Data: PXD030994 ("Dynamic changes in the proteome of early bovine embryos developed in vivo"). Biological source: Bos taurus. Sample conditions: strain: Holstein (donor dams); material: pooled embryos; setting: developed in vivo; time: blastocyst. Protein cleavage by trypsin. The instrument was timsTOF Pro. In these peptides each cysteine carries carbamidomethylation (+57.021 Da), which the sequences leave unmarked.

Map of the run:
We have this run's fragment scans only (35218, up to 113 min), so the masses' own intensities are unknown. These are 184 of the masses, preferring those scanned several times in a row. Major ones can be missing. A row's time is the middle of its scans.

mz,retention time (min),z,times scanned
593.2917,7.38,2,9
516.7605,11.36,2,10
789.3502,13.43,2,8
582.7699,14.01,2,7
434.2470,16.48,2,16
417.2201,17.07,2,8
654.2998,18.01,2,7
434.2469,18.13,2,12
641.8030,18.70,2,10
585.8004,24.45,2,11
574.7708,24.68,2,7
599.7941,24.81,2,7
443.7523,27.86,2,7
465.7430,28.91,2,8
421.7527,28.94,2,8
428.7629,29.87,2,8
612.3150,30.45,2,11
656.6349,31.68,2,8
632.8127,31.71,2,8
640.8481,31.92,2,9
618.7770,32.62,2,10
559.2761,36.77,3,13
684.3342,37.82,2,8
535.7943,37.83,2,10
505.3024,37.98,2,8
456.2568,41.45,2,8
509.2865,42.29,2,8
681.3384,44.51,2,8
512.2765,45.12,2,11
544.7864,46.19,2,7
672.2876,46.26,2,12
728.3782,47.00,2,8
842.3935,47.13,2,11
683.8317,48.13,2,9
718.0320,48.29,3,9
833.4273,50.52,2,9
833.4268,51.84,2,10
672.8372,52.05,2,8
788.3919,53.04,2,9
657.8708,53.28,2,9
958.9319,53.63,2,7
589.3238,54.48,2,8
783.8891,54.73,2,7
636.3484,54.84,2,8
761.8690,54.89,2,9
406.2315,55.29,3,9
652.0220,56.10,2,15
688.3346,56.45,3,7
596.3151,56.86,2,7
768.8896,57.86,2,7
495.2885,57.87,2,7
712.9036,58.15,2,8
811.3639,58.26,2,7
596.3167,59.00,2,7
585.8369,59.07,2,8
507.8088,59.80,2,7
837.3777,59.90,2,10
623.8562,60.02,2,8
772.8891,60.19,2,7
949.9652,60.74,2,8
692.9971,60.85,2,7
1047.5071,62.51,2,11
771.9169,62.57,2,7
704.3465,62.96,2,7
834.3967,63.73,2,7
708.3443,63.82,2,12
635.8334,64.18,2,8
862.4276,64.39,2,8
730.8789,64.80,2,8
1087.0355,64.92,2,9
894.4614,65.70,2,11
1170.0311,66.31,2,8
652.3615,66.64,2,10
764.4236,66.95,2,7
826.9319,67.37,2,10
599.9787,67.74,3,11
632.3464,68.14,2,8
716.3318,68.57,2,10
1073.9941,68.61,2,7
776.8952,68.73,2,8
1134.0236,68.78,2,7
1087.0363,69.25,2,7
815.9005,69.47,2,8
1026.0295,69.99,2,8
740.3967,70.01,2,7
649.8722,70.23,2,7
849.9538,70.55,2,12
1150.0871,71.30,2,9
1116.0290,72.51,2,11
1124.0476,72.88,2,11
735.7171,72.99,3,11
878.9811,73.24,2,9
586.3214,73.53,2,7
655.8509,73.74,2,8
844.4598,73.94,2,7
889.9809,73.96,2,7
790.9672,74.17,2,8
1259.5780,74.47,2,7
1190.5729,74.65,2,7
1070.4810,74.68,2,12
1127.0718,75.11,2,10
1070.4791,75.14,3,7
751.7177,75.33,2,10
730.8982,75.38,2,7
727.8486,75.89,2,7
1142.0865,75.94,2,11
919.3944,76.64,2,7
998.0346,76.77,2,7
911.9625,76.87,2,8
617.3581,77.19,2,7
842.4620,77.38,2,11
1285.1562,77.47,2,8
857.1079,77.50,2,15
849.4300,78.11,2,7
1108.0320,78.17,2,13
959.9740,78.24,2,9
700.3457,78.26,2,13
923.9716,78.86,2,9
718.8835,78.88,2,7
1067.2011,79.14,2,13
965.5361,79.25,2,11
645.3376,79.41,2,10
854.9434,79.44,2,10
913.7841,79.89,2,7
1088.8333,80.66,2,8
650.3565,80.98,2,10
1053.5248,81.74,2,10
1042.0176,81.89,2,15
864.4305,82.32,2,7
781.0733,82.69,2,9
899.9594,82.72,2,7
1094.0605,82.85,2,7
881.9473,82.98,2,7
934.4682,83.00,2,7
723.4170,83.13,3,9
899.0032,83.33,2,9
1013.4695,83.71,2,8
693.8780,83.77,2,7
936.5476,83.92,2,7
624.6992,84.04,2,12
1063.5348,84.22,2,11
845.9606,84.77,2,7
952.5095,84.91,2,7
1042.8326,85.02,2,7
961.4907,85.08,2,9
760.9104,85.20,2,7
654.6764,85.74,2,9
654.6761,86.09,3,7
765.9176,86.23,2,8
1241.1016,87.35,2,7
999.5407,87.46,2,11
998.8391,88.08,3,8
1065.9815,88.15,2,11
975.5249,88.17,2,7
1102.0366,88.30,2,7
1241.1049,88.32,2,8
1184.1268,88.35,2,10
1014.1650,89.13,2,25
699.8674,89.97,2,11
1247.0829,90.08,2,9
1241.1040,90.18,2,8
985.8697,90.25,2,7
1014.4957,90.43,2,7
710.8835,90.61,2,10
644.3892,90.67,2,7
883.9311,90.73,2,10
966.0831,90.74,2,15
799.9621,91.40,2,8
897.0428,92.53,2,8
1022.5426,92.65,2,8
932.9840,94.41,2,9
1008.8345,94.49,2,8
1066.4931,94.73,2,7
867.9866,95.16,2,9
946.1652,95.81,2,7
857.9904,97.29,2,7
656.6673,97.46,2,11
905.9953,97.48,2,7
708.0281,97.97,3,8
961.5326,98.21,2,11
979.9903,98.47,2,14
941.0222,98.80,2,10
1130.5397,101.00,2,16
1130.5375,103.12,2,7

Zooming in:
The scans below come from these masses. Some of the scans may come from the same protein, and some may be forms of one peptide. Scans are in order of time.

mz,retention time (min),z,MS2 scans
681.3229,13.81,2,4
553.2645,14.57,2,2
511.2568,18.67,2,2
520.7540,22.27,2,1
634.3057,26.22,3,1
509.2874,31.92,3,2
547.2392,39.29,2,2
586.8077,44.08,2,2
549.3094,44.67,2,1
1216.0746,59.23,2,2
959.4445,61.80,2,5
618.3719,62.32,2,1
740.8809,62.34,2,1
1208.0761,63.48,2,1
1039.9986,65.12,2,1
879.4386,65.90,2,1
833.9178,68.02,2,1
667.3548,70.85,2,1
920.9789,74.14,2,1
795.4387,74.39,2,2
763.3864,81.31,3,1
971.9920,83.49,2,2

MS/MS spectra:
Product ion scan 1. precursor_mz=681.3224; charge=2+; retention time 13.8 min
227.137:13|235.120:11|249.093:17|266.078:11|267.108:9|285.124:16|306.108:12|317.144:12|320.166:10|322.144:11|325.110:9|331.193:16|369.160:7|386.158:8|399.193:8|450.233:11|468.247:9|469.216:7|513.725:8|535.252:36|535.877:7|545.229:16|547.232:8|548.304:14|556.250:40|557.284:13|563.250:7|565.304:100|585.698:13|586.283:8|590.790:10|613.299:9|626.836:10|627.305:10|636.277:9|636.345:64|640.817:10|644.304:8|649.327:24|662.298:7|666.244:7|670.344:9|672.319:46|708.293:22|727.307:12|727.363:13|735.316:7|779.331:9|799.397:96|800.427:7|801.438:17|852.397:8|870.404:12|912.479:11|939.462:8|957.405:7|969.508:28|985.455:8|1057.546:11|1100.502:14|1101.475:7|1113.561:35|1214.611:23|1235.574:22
Assigned peaks:
y3 +SPK 331.193
y4 +H 468.247
y5 +P 565.304
y6 +A 636.345
y7 +Y 799.397
y8 +I 912.479
y9 +G 969.508
y11 +GS 1113.561
y11++ 557.284
y12 +T 1214.611
b2 +M(ox)T 249.093
b3 +G 306.108
b6 +SGI 563.250
y2-NH3 227.137
b6-H2O 545.229
b7-H2O 708.293
b8-H2O 779.331
b11-H2O 1100.502
a6 535.252
p-CH4SO++ 649.327
p-H2O++ 672.319
internal-YAPH 469.216
Matches: {"M(ox)TGSGIYAPHSPK": "very strong, 99%"}
From: Vanin 2 (VNN2, F1N3U5)

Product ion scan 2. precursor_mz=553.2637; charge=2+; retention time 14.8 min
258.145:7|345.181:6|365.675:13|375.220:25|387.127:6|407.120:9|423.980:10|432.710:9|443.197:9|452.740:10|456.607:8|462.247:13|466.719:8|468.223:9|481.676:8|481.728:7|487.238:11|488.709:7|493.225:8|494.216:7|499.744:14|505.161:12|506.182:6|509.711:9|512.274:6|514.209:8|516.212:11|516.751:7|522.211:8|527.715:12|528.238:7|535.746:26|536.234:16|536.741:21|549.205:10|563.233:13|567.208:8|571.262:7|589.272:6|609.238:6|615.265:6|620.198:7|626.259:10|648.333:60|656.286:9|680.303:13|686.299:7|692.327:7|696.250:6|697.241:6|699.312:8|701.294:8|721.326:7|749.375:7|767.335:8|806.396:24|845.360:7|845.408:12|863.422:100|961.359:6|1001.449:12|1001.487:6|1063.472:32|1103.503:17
Assigned peaks:
y3 +VEK 375.220
y4 +S 462.247
y5 +W 648.333
y6 +T 749.375
y7 +G 806.396
y8 +G 863.422
y2-H2O 258.145
y8-H2O 845.408
y9-H2O++ 487.238
b6-H2O 626.259
Matches: {"NQGGTWSVEK": "very strong, 99%"}
From: Methanethiol oxidase (SELENBP1, Q2KJ32)

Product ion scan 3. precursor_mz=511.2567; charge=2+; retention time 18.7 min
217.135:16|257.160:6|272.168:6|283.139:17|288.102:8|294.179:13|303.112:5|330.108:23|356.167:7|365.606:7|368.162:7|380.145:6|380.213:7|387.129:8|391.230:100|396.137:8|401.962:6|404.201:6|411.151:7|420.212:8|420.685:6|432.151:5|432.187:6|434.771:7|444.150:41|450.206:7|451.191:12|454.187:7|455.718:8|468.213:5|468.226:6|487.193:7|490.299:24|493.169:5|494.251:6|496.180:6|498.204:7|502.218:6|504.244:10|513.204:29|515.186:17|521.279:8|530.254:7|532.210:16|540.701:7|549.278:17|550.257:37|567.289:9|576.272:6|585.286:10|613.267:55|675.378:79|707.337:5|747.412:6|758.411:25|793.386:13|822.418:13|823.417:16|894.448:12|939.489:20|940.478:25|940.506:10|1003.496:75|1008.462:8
Assigned peaks:
y2 +FK 294.179
y3 +P 391.230
y4 +V 490.299
y7 +GGA 675.378
y8 +M(ox) 822.418
b6 532.210
y8-CH4SO 758.411
b3-CH4SO 283.139
b3-NH3 330.108
b4-NH3 387.129
b5-NH3 444.150
b6-NH3 515.186
b7-CH4SO 567.289
b7-H2O 613.267
Matches: {"QAM(ox)GGAVPFK": "very strong, 99%"}
From: Phosphoserine phosphatase (PSPH, Q2KHU0)

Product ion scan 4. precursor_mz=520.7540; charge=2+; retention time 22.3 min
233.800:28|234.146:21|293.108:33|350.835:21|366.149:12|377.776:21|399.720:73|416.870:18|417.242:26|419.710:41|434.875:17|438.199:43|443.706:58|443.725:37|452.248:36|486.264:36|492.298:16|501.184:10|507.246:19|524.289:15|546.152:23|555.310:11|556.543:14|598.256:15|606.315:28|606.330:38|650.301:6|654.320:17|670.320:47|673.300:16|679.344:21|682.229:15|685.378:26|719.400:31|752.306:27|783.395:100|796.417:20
Assigned peaks:
y2 +SK 234.146
y4 +FA 452.248
y6 +M(ox)A 670.320
y7 +I 783.395
Matches: {"EQIM(ox)AFASK": "very strong, 98%"}
From: Ubiquinone biosynthesis monooxygenase COQ6, mitochondrial (COQ6, Q2KIL4)

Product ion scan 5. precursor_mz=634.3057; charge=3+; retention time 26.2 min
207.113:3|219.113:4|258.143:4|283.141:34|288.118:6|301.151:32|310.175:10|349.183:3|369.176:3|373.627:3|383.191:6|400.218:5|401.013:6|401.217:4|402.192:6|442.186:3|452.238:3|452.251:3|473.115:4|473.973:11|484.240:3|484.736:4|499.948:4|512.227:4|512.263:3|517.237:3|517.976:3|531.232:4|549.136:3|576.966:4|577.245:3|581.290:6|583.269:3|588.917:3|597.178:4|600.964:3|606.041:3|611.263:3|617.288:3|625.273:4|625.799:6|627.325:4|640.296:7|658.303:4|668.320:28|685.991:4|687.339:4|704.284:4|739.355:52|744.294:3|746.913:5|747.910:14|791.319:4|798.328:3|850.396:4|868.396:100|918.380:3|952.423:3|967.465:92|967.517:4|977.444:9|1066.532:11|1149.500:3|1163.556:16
Assigned peaks: no ion series assigned
Matches: unknown

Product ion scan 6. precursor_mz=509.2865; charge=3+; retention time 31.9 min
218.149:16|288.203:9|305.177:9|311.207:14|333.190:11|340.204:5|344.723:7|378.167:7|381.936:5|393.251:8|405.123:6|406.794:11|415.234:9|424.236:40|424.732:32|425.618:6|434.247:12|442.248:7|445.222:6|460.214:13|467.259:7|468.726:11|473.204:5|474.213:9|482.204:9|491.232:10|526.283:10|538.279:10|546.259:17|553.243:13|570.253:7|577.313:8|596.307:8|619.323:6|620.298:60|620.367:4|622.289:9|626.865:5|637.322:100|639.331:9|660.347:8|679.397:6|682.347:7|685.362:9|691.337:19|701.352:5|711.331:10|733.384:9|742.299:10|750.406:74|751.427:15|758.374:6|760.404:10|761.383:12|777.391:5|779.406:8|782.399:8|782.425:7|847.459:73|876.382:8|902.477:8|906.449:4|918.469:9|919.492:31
Assigned peaks: no ion series assigned
Matches: unknown

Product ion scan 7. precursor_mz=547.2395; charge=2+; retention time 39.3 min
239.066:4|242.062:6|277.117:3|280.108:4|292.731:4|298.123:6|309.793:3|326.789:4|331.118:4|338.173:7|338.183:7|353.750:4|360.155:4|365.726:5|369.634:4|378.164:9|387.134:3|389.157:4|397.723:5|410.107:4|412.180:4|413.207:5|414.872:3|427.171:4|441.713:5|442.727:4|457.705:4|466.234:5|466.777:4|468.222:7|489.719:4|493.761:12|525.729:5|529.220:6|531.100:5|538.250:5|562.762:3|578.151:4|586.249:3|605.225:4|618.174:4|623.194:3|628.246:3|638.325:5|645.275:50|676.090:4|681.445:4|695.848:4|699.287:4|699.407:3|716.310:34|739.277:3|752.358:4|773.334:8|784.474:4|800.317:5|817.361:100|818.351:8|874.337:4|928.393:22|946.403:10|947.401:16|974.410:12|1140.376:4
Assigned peaks:
y2 +YR 338.183
y4 +CF 645.275
y5 +A 716.310
y6 +T 817.361
y7 +E 946.403
b2 +FE 277.117
b3 +T 378.164
y3-NH3 468.222
y4-NH3 628.246
y5-NH3 699.287
y7-H2O 928.393
b3-H2O 360.155
Matches: {"FETACFYR": "very strong, 99%"}
From: Glyoxalase domain-containing protein 4 (GLOD4, A0AAA9TK47)

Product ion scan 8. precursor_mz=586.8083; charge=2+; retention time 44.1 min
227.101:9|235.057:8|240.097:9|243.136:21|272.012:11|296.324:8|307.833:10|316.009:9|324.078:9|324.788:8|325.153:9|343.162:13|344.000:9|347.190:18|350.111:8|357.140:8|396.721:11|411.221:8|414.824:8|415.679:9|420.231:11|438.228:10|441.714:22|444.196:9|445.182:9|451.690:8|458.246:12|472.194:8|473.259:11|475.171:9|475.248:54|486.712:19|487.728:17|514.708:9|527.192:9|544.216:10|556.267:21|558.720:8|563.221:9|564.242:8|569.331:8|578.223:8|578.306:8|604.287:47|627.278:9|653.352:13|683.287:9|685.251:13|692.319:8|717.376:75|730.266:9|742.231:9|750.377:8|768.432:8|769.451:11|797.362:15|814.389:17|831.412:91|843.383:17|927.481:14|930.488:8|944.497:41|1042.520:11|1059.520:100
Assigned peaks:
y3 +AEK 347.190
y4 +Q 475.248
y5 +E 604.287
y6 +L 717.376
y7 +N 831.412
y8 +L 944.497
y9 +D 1059.520
b5 569.331
y7-NH3 814.389
y8-NH3 927.481
b4-H2O 438.228
Matches: {"IDLNLEQAEK": "very strong, 99%"}
From: Family with sequence similarity 98 member B (FAM98B, A0AAA9T5P2)

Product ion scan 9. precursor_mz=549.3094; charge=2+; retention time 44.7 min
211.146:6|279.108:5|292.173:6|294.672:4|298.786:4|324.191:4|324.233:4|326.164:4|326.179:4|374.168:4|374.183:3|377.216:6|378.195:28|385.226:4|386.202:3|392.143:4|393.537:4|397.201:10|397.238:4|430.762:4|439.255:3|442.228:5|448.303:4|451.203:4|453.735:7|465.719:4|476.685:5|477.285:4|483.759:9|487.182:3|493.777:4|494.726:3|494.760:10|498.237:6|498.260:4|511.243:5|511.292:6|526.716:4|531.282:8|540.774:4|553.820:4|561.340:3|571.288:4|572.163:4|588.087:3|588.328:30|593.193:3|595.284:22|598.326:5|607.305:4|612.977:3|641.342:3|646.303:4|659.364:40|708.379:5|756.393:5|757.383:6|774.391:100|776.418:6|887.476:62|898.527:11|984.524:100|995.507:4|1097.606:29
Assigned peaks:
y4 378.195
y6 +PL 588.328
y6++ 294.672
y7 +A 659.364
y8 +D 774.391
y9 +L 887.476
y10 +P 984.524
b2 +LP 211.146
b3 +L 324.233
b4 +D 439.255
y8-H2O 756.393
y8-NH3 757.383
y10-H2O++ 483.759
p 1097.606
internal-PLSGS 442.228
Matches: {"LPLDAPLSGSK": "very strong, 99%"}
From: TBC1 domain family member 10A (TBC1D10A, F1MB46)

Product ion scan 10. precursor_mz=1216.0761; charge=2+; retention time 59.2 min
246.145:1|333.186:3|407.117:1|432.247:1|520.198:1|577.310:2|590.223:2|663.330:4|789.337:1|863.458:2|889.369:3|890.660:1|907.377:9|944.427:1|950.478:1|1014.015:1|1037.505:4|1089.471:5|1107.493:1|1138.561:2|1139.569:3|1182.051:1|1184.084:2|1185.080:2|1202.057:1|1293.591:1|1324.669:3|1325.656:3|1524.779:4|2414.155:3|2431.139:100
Assigned peaks:
y3 +ASR 333.186
y4 +V 432.247
y7 +SSG 663.330
y9 +SI 863.458
y10 +S 950.478
y11 +S 1037.505
y12 +T 1138.561
y14 +SV 1324.669
y16 +TV 1524.779
b4 407.117
b5 +L 520.198
b9 907.377
b11 +TV 1107.493
b13 +SV 1293.591
b9-H2O 889.369
b10-CH4SO 944.427
b11-H2O 1089.471
p-CH4SO++ 1184.084
p 2431.139
y12 13C 1139.569
Matches: {"M(ox)SGDLSSNVTVSVTSSSISSGVASR": "strong, 90%"}
From: Keratin 2 (KRT2, G3MZ71) (or a close relative)

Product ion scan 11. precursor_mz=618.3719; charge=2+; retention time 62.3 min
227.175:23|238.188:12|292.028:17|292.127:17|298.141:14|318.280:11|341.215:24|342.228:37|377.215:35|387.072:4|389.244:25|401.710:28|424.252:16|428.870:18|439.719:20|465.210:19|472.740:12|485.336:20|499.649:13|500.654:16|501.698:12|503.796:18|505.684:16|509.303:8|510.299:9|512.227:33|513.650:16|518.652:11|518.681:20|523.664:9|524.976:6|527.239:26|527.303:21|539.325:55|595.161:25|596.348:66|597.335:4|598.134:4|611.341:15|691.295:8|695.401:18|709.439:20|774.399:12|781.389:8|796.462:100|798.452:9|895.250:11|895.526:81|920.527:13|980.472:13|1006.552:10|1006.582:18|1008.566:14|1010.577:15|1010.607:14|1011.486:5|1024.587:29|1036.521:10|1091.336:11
Assigned peaks:
y5 539.325
y6 +G 596.348
y8 +SI 796.462
y9 +V 895.526
b3 +VLQ 341.215
y10-NH3 1006.552
b5-H2O 509.303
Matches: {"VLQVSIGPGLPR": "strong, 90%"}
From: Myosin IE (MYO1E, A0AAA9S635)

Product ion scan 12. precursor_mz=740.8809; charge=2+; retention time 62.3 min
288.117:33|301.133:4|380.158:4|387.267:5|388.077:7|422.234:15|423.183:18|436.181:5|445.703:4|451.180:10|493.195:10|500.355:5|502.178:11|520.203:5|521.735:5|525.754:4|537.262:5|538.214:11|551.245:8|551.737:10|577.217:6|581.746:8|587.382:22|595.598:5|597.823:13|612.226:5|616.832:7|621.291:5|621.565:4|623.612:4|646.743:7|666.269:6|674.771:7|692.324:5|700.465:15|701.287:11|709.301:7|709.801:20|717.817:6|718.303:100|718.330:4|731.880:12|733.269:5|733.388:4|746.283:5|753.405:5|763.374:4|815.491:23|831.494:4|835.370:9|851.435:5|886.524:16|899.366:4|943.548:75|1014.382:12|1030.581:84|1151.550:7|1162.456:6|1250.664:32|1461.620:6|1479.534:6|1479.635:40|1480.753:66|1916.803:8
Assigned peaks:
y3 +IVR 387.267
y4 +I 500.355
y5 +S 587.382
y6 +I 700.465
y7 +D 815.491
y8 +A 886.524
y9 +G 943.548
y10 +S 1030.581
y12 +GY 1250.664
b3 +TEG 288.117
b4 +Y 451.180
b5 +S 538.214
b7 +GA 666.269
y12-H2O++ 616.832
b5-H2O 520.203
b6-H2O 577.217
a4 423.183
p-H2O++ 731.880
p 1480.753
Matches: {"TEGYSGADISIIVR": "very strong, 99%"}
From: Vacuolar protein sorting-associated protein 4B (VPS4B, Q0VD48)

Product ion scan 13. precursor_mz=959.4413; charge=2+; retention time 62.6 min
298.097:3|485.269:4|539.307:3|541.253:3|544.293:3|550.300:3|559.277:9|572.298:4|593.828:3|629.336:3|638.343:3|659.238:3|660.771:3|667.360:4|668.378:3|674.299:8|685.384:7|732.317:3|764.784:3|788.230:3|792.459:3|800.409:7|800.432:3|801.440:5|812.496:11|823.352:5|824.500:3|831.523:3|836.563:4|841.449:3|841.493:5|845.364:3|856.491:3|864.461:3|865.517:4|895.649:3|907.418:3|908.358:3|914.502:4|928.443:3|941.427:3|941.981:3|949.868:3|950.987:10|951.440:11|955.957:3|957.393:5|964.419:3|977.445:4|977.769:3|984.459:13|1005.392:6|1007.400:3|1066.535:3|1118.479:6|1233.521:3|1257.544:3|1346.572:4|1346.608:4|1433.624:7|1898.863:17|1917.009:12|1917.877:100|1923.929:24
Assigned peaks:
y5 559.277
y6 +D 674.299
y8 +NG 845.364
y9 +C 1005.392
y10 +L 1118.479
y11 +D 1233.521
y12 +L 1346.608
y13 +S 1433.624
b6 485.269
b7 +S 572.298
b8 +L 685.384
b9 +D 800.409
b8-H2O 667.360
p 1917.877
Matches: {"AGLGSVSLDLCNGDTGEPR": "strong, 90%"}
From: eEF1A lysine and N-terminal methyltransferase (METTL13, A5PK19)

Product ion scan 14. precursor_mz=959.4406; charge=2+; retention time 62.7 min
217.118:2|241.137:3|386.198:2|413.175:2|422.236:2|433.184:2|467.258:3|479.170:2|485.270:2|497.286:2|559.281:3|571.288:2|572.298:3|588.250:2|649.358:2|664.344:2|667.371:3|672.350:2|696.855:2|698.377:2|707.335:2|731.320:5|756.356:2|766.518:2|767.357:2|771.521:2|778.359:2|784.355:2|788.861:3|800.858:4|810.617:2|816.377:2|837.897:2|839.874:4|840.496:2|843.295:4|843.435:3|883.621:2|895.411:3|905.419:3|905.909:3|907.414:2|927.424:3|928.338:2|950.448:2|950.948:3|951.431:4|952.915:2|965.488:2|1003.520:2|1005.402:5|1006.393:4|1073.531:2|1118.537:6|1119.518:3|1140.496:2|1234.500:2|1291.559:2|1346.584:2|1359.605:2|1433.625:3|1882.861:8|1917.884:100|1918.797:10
The same precursor as scan 13 and at about the same time. The peaks in common include scan 13's b6, b7, y5, y9, y12 and y13.
Assigned peaks:
y5 559.281
y7 +GD 731.320
y9 +CN 1005.402
y12 +LDL 1346.584
y13 +S 1433.625
y17++ 895.411
b5 386.198
b6 +V 485.270
b7 +S 572.298
b11 1073.531
b14 +NGD 1359.605
b6-H2O 467.258
b8-H2O 667.371
p-H2O++ 950.448
p-NH3++ 950.948
p 1917.884
Matches: {"AGLGSVSLDLCNGDTGEPR": "strong, 90%"}
From: eEF1A lysine and N-terminal methyltransferase (METTL13, A5PK19)

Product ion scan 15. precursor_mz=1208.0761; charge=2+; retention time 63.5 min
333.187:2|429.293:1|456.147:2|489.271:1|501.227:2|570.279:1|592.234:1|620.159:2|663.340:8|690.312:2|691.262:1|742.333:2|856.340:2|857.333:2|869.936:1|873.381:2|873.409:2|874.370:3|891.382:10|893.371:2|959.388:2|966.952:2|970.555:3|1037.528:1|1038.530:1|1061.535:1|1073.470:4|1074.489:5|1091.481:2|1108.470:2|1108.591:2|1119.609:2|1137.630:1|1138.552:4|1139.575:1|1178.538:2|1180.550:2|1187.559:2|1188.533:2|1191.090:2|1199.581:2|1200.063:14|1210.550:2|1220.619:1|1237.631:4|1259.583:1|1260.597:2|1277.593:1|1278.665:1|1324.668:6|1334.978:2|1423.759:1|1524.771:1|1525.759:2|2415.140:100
Compared with scan 10, the neutral mass is about 16.00 Da lighter. The peaks in common include that scan's y3, y7, y11, y12, y14 and y16. Moved by the same mass: scan 10's b9 to 891.382, b13 to 1277.593.
Assigned peaks:
y3 +ASR 333.187
y5 +GV 489.271
y7 +SS 663.340
y11 1037.528
y12 +T 1138.552
y13 +V 1237.631
y14 +S 1324.668
y15 +V 1423.759
y16 +T 1524.771
b9 891.382
b12 +TVS 1178.538
b13 +V 1277.593
y13-NH3 1220.619
y22-H2O++ 1061.535
b9-H2O 873.381
b9-NH3 874.370
b11-NH3 1074.489
b13-H2O 1259.583
b13-NH3 1260.597
p-NH3++ 1199.581
y11 13C 1038.530
Matches: {"MSGDLSSNVTVSVTSSSISSGVASR": "strong, 90%"}
From: Keratin 2 (KRT2, G3MZ71) (or a close relative)

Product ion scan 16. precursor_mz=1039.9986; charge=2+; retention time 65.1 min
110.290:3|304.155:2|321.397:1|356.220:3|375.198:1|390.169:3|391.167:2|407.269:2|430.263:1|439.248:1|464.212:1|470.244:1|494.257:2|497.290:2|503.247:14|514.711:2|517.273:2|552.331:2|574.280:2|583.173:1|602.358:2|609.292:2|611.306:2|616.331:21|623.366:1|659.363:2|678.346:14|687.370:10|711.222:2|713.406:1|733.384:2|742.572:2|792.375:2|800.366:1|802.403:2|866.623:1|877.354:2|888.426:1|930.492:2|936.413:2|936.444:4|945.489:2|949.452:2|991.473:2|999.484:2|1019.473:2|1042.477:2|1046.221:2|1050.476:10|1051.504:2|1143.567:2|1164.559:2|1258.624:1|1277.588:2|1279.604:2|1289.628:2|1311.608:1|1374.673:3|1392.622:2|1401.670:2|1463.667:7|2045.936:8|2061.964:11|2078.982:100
Assigned peaks:
y4 494.257
y6 +PS 678.346
y7 +N 792.375
y9 +SG 936.444
y10 +N 1050.476
y12 +NI 1277.588
y13 +D 1392.622
y14 +A 1463.667
b3 +M(ox)IE 390.169
b4 +L 503.247
b5 +L 616.331
b6 +A 687.370
b7 +D 802.403
b10 +NIN 1143.567
b13 +SGN 1401.670
y4-CH4SO 430.263
Matches: {"M(ox)IELLADNINSGNPSSM(ox)LK": "very strong, 99%"}
From: HEAT repeat-containing protein 1 (HEATR1, F1MDU9)

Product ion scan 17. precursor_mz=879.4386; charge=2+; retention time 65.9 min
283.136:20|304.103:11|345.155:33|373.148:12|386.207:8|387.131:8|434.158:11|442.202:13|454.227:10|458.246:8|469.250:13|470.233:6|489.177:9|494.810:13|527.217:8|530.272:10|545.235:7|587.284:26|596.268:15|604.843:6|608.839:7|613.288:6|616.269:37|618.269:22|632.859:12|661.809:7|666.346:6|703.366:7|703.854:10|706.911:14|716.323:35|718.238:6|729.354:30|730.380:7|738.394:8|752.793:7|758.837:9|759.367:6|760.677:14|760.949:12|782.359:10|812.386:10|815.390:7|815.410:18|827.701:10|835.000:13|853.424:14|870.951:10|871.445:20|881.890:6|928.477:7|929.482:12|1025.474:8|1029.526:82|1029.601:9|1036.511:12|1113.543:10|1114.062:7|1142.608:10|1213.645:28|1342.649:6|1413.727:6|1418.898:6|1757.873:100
Assigned peaks:
y5 587.284
y6 +E 716.323
y7 +V 815.390
y8 +L 928.477
y9 +T 1029.526
y10 +I 1142.608
y11 +A 1213.645
y13 +AE 1413.727
b3 +ACL 345.155
b5 +AE 545.235
b6 +A 616.269
b7 +I 729.354
b8-H2O 812.386
p 1757.873
Matches: {"ACLAEAITLVESTHSR": "very strong, 99%"}
From: MMAA protein (MMAA, A6QQI8)

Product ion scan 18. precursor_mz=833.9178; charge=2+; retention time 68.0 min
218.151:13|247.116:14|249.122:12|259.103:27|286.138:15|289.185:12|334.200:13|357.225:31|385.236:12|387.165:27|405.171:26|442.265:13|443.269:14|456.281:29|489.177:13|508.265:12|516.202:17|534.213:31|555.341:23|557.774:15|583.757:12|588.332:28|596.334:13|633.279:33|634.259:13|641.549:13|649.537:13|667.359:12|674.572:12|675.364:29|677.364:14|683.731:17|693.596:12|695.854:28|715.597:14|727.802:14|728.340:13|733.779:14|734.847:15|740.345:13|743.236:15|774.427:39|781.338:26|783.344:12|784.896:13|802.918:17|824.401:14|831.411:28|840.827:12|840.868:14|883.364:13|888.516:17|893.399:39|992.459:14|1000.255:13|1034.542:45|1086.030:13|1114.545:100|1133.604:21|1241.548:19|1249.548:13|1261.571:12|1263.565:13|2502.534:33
Assigned peaks:
y2 +AK 218.151
y3 +A 289.185
y6 +GEL 588.332
y7 +S 675.364
y8 +V 774.427
y10 +M(ox)L 1034.542
y11 +V 1133.604
y13++ +QE 695.854
b3 +EFQ 405.171
b4 +E 534.213
b5 +V 633.279
b7 +M(ox)L 893.399
b8 +V 992.459
y4-NH3 385.236
b2-H2O 259.103
b3-H2O 387.165
b4-H2O 516.202
a2 249.122
Matches: {"EFQEVM(ox)LVSGELAAK": "very strong, 99%"}
From: MMAA protein (MMAA, A6QQI8)

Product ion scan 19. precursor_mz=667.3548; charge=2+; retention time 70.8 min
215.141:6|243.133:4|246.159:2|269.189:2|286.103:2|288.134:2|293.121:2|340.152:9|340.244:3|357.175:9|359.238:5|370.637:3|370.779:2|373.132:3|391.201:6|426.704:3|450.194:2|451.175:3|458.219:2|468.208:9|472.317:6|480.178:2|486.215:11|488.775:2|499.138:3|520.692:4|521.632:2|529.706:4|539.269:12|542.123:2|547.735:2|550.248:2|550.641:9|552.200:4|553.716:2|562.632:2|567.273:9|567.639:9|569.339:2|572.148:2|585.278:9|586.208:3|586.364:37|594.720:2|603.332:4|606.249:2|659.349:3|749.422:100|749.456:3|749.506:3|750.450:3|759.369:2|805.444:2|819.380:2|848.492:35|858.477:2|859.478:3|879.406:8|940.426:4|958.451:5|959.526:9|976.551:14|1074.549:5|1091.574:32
Assigned peaks:
y2 +AR 246.159
y3 +I 359.238
y4 +L 472.317
y5 +N 586.364
y6 +Y 749.422
y7 +V 848.492
y8 +Q 976.551
y8++ 488.775
y9 +D 1091.574
b2 +EL 243.133
b4 +DQ 486.215
b5 +V 585.278
y5-NH3 569.339
y8-NH3 959.526
y9-NH3 1074.549
b3-H2O 340.152
b4-H2O 468.208
b5-H2O 567.273
b8-NH3 958.451
a2 215.141
a4 458.219
internal-LDQ 357.175
Matches: {"ELDQVYNLIAR": "very strong, 99%"}
From: Carotenoid-cleaving dioxygenase, mitochondrial (BCO2, A7E341)

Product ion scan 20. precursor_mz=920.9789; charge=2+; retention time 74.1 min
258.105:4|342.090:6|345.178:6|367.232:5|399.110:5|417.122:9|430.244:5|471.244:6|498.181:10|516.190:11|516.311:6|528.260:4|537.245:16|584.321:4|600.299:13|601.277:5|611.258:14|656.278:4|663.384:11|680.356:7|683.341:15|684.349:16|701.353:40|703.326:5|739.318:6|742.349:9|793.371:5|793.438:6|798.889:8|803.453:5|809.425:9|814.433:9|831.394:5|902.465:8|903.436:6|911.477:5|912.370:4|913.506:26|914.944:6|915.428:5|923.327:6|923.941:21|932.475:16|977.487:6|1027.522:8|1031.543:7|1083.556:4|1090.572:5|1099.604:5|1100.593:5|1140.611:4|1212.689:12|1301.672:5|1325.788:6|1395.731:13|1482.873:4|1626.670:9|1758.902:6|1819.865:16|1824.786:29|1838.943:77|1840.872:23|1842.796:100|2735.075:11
Assigned peaks:
y5 600.299
y6 +T 701.353
y7 +I 814.433
y8 +V 913.506
y10 +SV 1099.604
y11 +L 1212.689
y12 +I 1325.788
y12++ 663.384
b4 417.122
b5 +V 516.190
b7 +IL 742.349
b10 +SVV 1027.522
b11 +I 1140.611
y6-H2O 683.341
b3-H2O 342.090
b4-H2O 399.110
b5-H2O 498.181
b6-H2O 611.258
Matches: {"EDDGVILSVVITPNQNK": "very strong, 99%"}
From: Carotenoid-cleaving dioxygenase, mitochondrial (BCO2, A7E341)

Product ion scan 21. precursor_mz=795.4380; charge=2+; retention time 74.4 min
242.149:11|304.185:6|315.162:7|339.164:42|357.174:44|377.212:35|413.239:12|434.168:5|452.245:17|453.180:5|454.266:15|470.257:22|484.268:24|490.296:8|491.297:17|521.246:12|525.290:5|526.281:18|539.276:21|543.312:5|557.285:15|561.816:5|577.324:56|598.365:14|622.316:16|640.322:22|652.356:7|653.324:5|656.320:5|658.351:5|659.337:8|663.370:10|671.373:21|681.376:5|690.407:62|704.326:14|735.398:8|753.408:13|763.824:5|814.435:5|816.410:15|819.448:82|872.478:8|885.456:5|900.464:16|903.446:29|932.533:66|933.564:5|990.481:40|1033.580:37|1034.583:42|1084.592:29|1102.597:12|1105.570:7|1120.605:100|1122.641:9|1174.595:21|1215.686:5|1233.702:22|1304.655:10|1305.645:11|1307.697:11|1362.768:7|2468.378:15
Assigned peaks:
y3 +TTR 377.212
y4 +I 490.296
y5 +S 577.324
y6 +L 690.407
y7 +E 819.448
y8 +L 932.533
y9 +T 1033.580
y10 +S 1120.605
y11 +L 1233.702
y12++ +Q 681.376
b3 +EVQ 357.174
b4 +L 470.257
b5 +S 557.285
b8 +TLE 900.464
y10-H2O 1102.597
y11-H2O 1215.686
b3-H2O 339.164
b4-H2O 452.245
b5-H2O 539.276
b6-H2O 640.322
b7-H2O 753.408
internal-QL 242.149
y9 13C 1034.583
Matches: {"EVQLSTLELSITTR": "very strong, 99%"}
From: Acylglycerol kinase, mitochondrial (AGK, A6QR07)
Likely interfering peptide: LAVEALSSLDGDLAGR/2 at m/z 793.91, with b4 413.239, y8 816.410, y9 903.446, y10 990.481, y12 1174.595

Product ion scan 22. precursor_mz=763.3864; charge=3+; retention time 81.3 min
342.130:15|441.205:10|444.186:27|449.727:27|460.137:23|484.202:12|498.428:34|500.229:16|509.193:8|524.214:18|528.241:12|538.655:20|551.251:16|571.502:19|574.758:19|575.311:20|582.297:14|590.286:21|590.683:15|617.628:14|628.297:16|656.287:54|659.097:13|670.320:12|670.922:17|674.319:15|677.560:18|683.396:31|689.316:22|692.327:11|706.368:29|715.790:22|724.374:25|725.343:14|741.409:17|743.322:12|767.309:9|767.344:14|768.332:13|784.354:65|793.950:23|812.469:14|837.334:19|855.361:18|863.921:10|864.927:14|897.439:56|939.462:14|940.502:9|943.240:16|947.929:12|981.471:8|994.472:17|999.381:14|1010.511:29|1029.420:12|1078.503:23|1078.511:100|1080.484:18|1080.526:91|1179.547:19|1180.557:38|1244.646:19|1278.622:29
Assigned peaks:
y8 981.471
y9 +P 1078.511
y10 +T 1179.547
y10++ 590.286
y11 +V 1278.622
y20++ 1080.526
b5 528.241
b7 +GA 656.287
b8 +Q 784.354
b9 +I 897.439
b10 +I 1010.511
b8-NH3 767.344
a7 628.297
internal-PED 342.130
Matches: {"QAAEQGAQIIVTPEDALYGWK": "strong, 85%"}
From: Vanin 2 (VNN2, F1N3U5)

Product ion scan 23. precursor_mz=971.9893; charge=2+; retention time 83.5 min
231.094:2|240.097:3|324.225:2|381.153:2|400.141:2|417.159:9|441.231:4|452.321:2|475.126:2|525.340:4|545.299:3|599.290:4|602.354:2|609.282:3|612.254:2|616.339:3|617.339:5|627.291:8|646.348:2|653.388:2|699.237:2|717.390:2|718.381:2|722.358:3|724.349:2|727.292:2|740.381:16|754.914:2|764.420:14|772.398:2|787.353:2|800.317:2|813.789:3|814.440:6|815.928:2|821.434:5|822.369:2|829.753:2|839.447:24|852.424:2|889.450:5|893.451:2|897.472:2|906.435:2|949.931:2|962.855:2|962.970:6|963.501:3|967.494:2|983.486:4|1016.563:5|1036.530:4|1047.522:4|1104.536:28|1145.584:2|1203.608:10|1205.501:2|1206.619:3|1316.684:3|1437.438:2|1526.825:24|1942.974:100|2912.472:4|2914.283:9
Assigned peaks:
y4 545.299
y5 +A 616.339
y7 +LC 889.450
y9 +SA 1047.522
y10 +G 1104.536
y11 +V 1203.608
y12 +I 1316.684
y14 +PI 1526.825
y15++ +T 814.440
b4 417.159
b6 +PI 627.291
b7 +I 740.381
b8 +V 839.447
b10 +GS 983.486
y14-H2O++ 754.914
b6-H2O 609.282
b7-H2O 722.358
b8-H2O 821.434
b11-H2O 1036.530
p 1942.974
internal-ET 231.094
internal-PII 324.225
internal-ETPI 441.231
Matches: {"GEETPIIVGSALCALEQR": "very strong, 99%"}
From: Elongation factor Tu, mitochondrial (TUFM, P49410)

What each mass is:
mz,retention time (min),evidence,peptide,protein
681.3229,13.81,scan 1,M(ox)TGSGIYAPHSPK,VNN2
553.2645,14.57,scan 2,NQGGTWSVEK,SELENBP1
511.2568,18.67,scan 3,QAM(ox)GGAVPFK,PSPH
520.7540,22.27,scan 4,EQIM(ox)AFASK,COQ6
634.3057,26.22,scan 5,no label,-
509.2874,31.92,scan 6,no label,-
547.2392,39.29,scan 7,FETACFYR,GLOD4
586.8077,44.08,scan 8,IDLNLEQAEK,FAM98B
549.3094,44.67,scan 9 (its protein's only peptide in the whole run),LPLDAPLSGSK,TBC1D10A (rests on one peptide)
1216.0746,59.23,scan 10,M(ox)SGDLSSNVTVSVTSSSISSGVASR,KRT2 (or a close relative)
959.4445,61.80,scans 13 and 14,AGLGSVSLDLCNGDTGEPR,METTL13
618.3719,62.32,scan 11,VLQVSIGPGLPR,MYO1E
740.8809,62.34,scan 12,TEGYSGADISIIVR,VPS4B
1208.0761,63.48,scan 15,MSGDLSSNVTVSVTSSSISSGVASR,KRT2 (or a close relative)
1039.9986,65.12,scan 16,M(ox)IELLADNINSGNPSSM(ox)LK,HEATR1
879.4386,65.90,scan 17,ACLAEAITLVESTHSR,MMAA
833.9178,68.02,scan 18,EFQEVM(ox)LVSGELAAK,MMAA
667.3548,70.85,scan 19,ELDQVYNLIAR,BCO2
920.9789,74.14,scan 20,EDDGVILSVVITPNQNK,BCO2
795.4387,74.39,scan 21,EVQLSTLELSITTR,AGK
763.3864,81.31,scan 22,QAAEQGAQIIVTPEDALYGWK,VNN2
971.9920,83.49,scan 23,GEETPIIVGSALCALEQR,TUFM

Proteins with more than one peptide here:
- Scans 1 and 22: 2 peptides of Vanin 2 (VNN2, F1N3U5). These scans cover residues 67-87 and 274-286 of its 520 residues.
- Scans 17 and 18: 2 peptides of MMAA protein (MMAA, A6QQI8). These scans cover residues 101-116 and 346-360 of its 421 residues.
- Scans 19 and 20: 2 peptides of Carotenoid-cleaving dioxygenase, mitochondrial (BCO2, A7E341). These scans cover residues 369-379 and 502-518 of its 530 residues.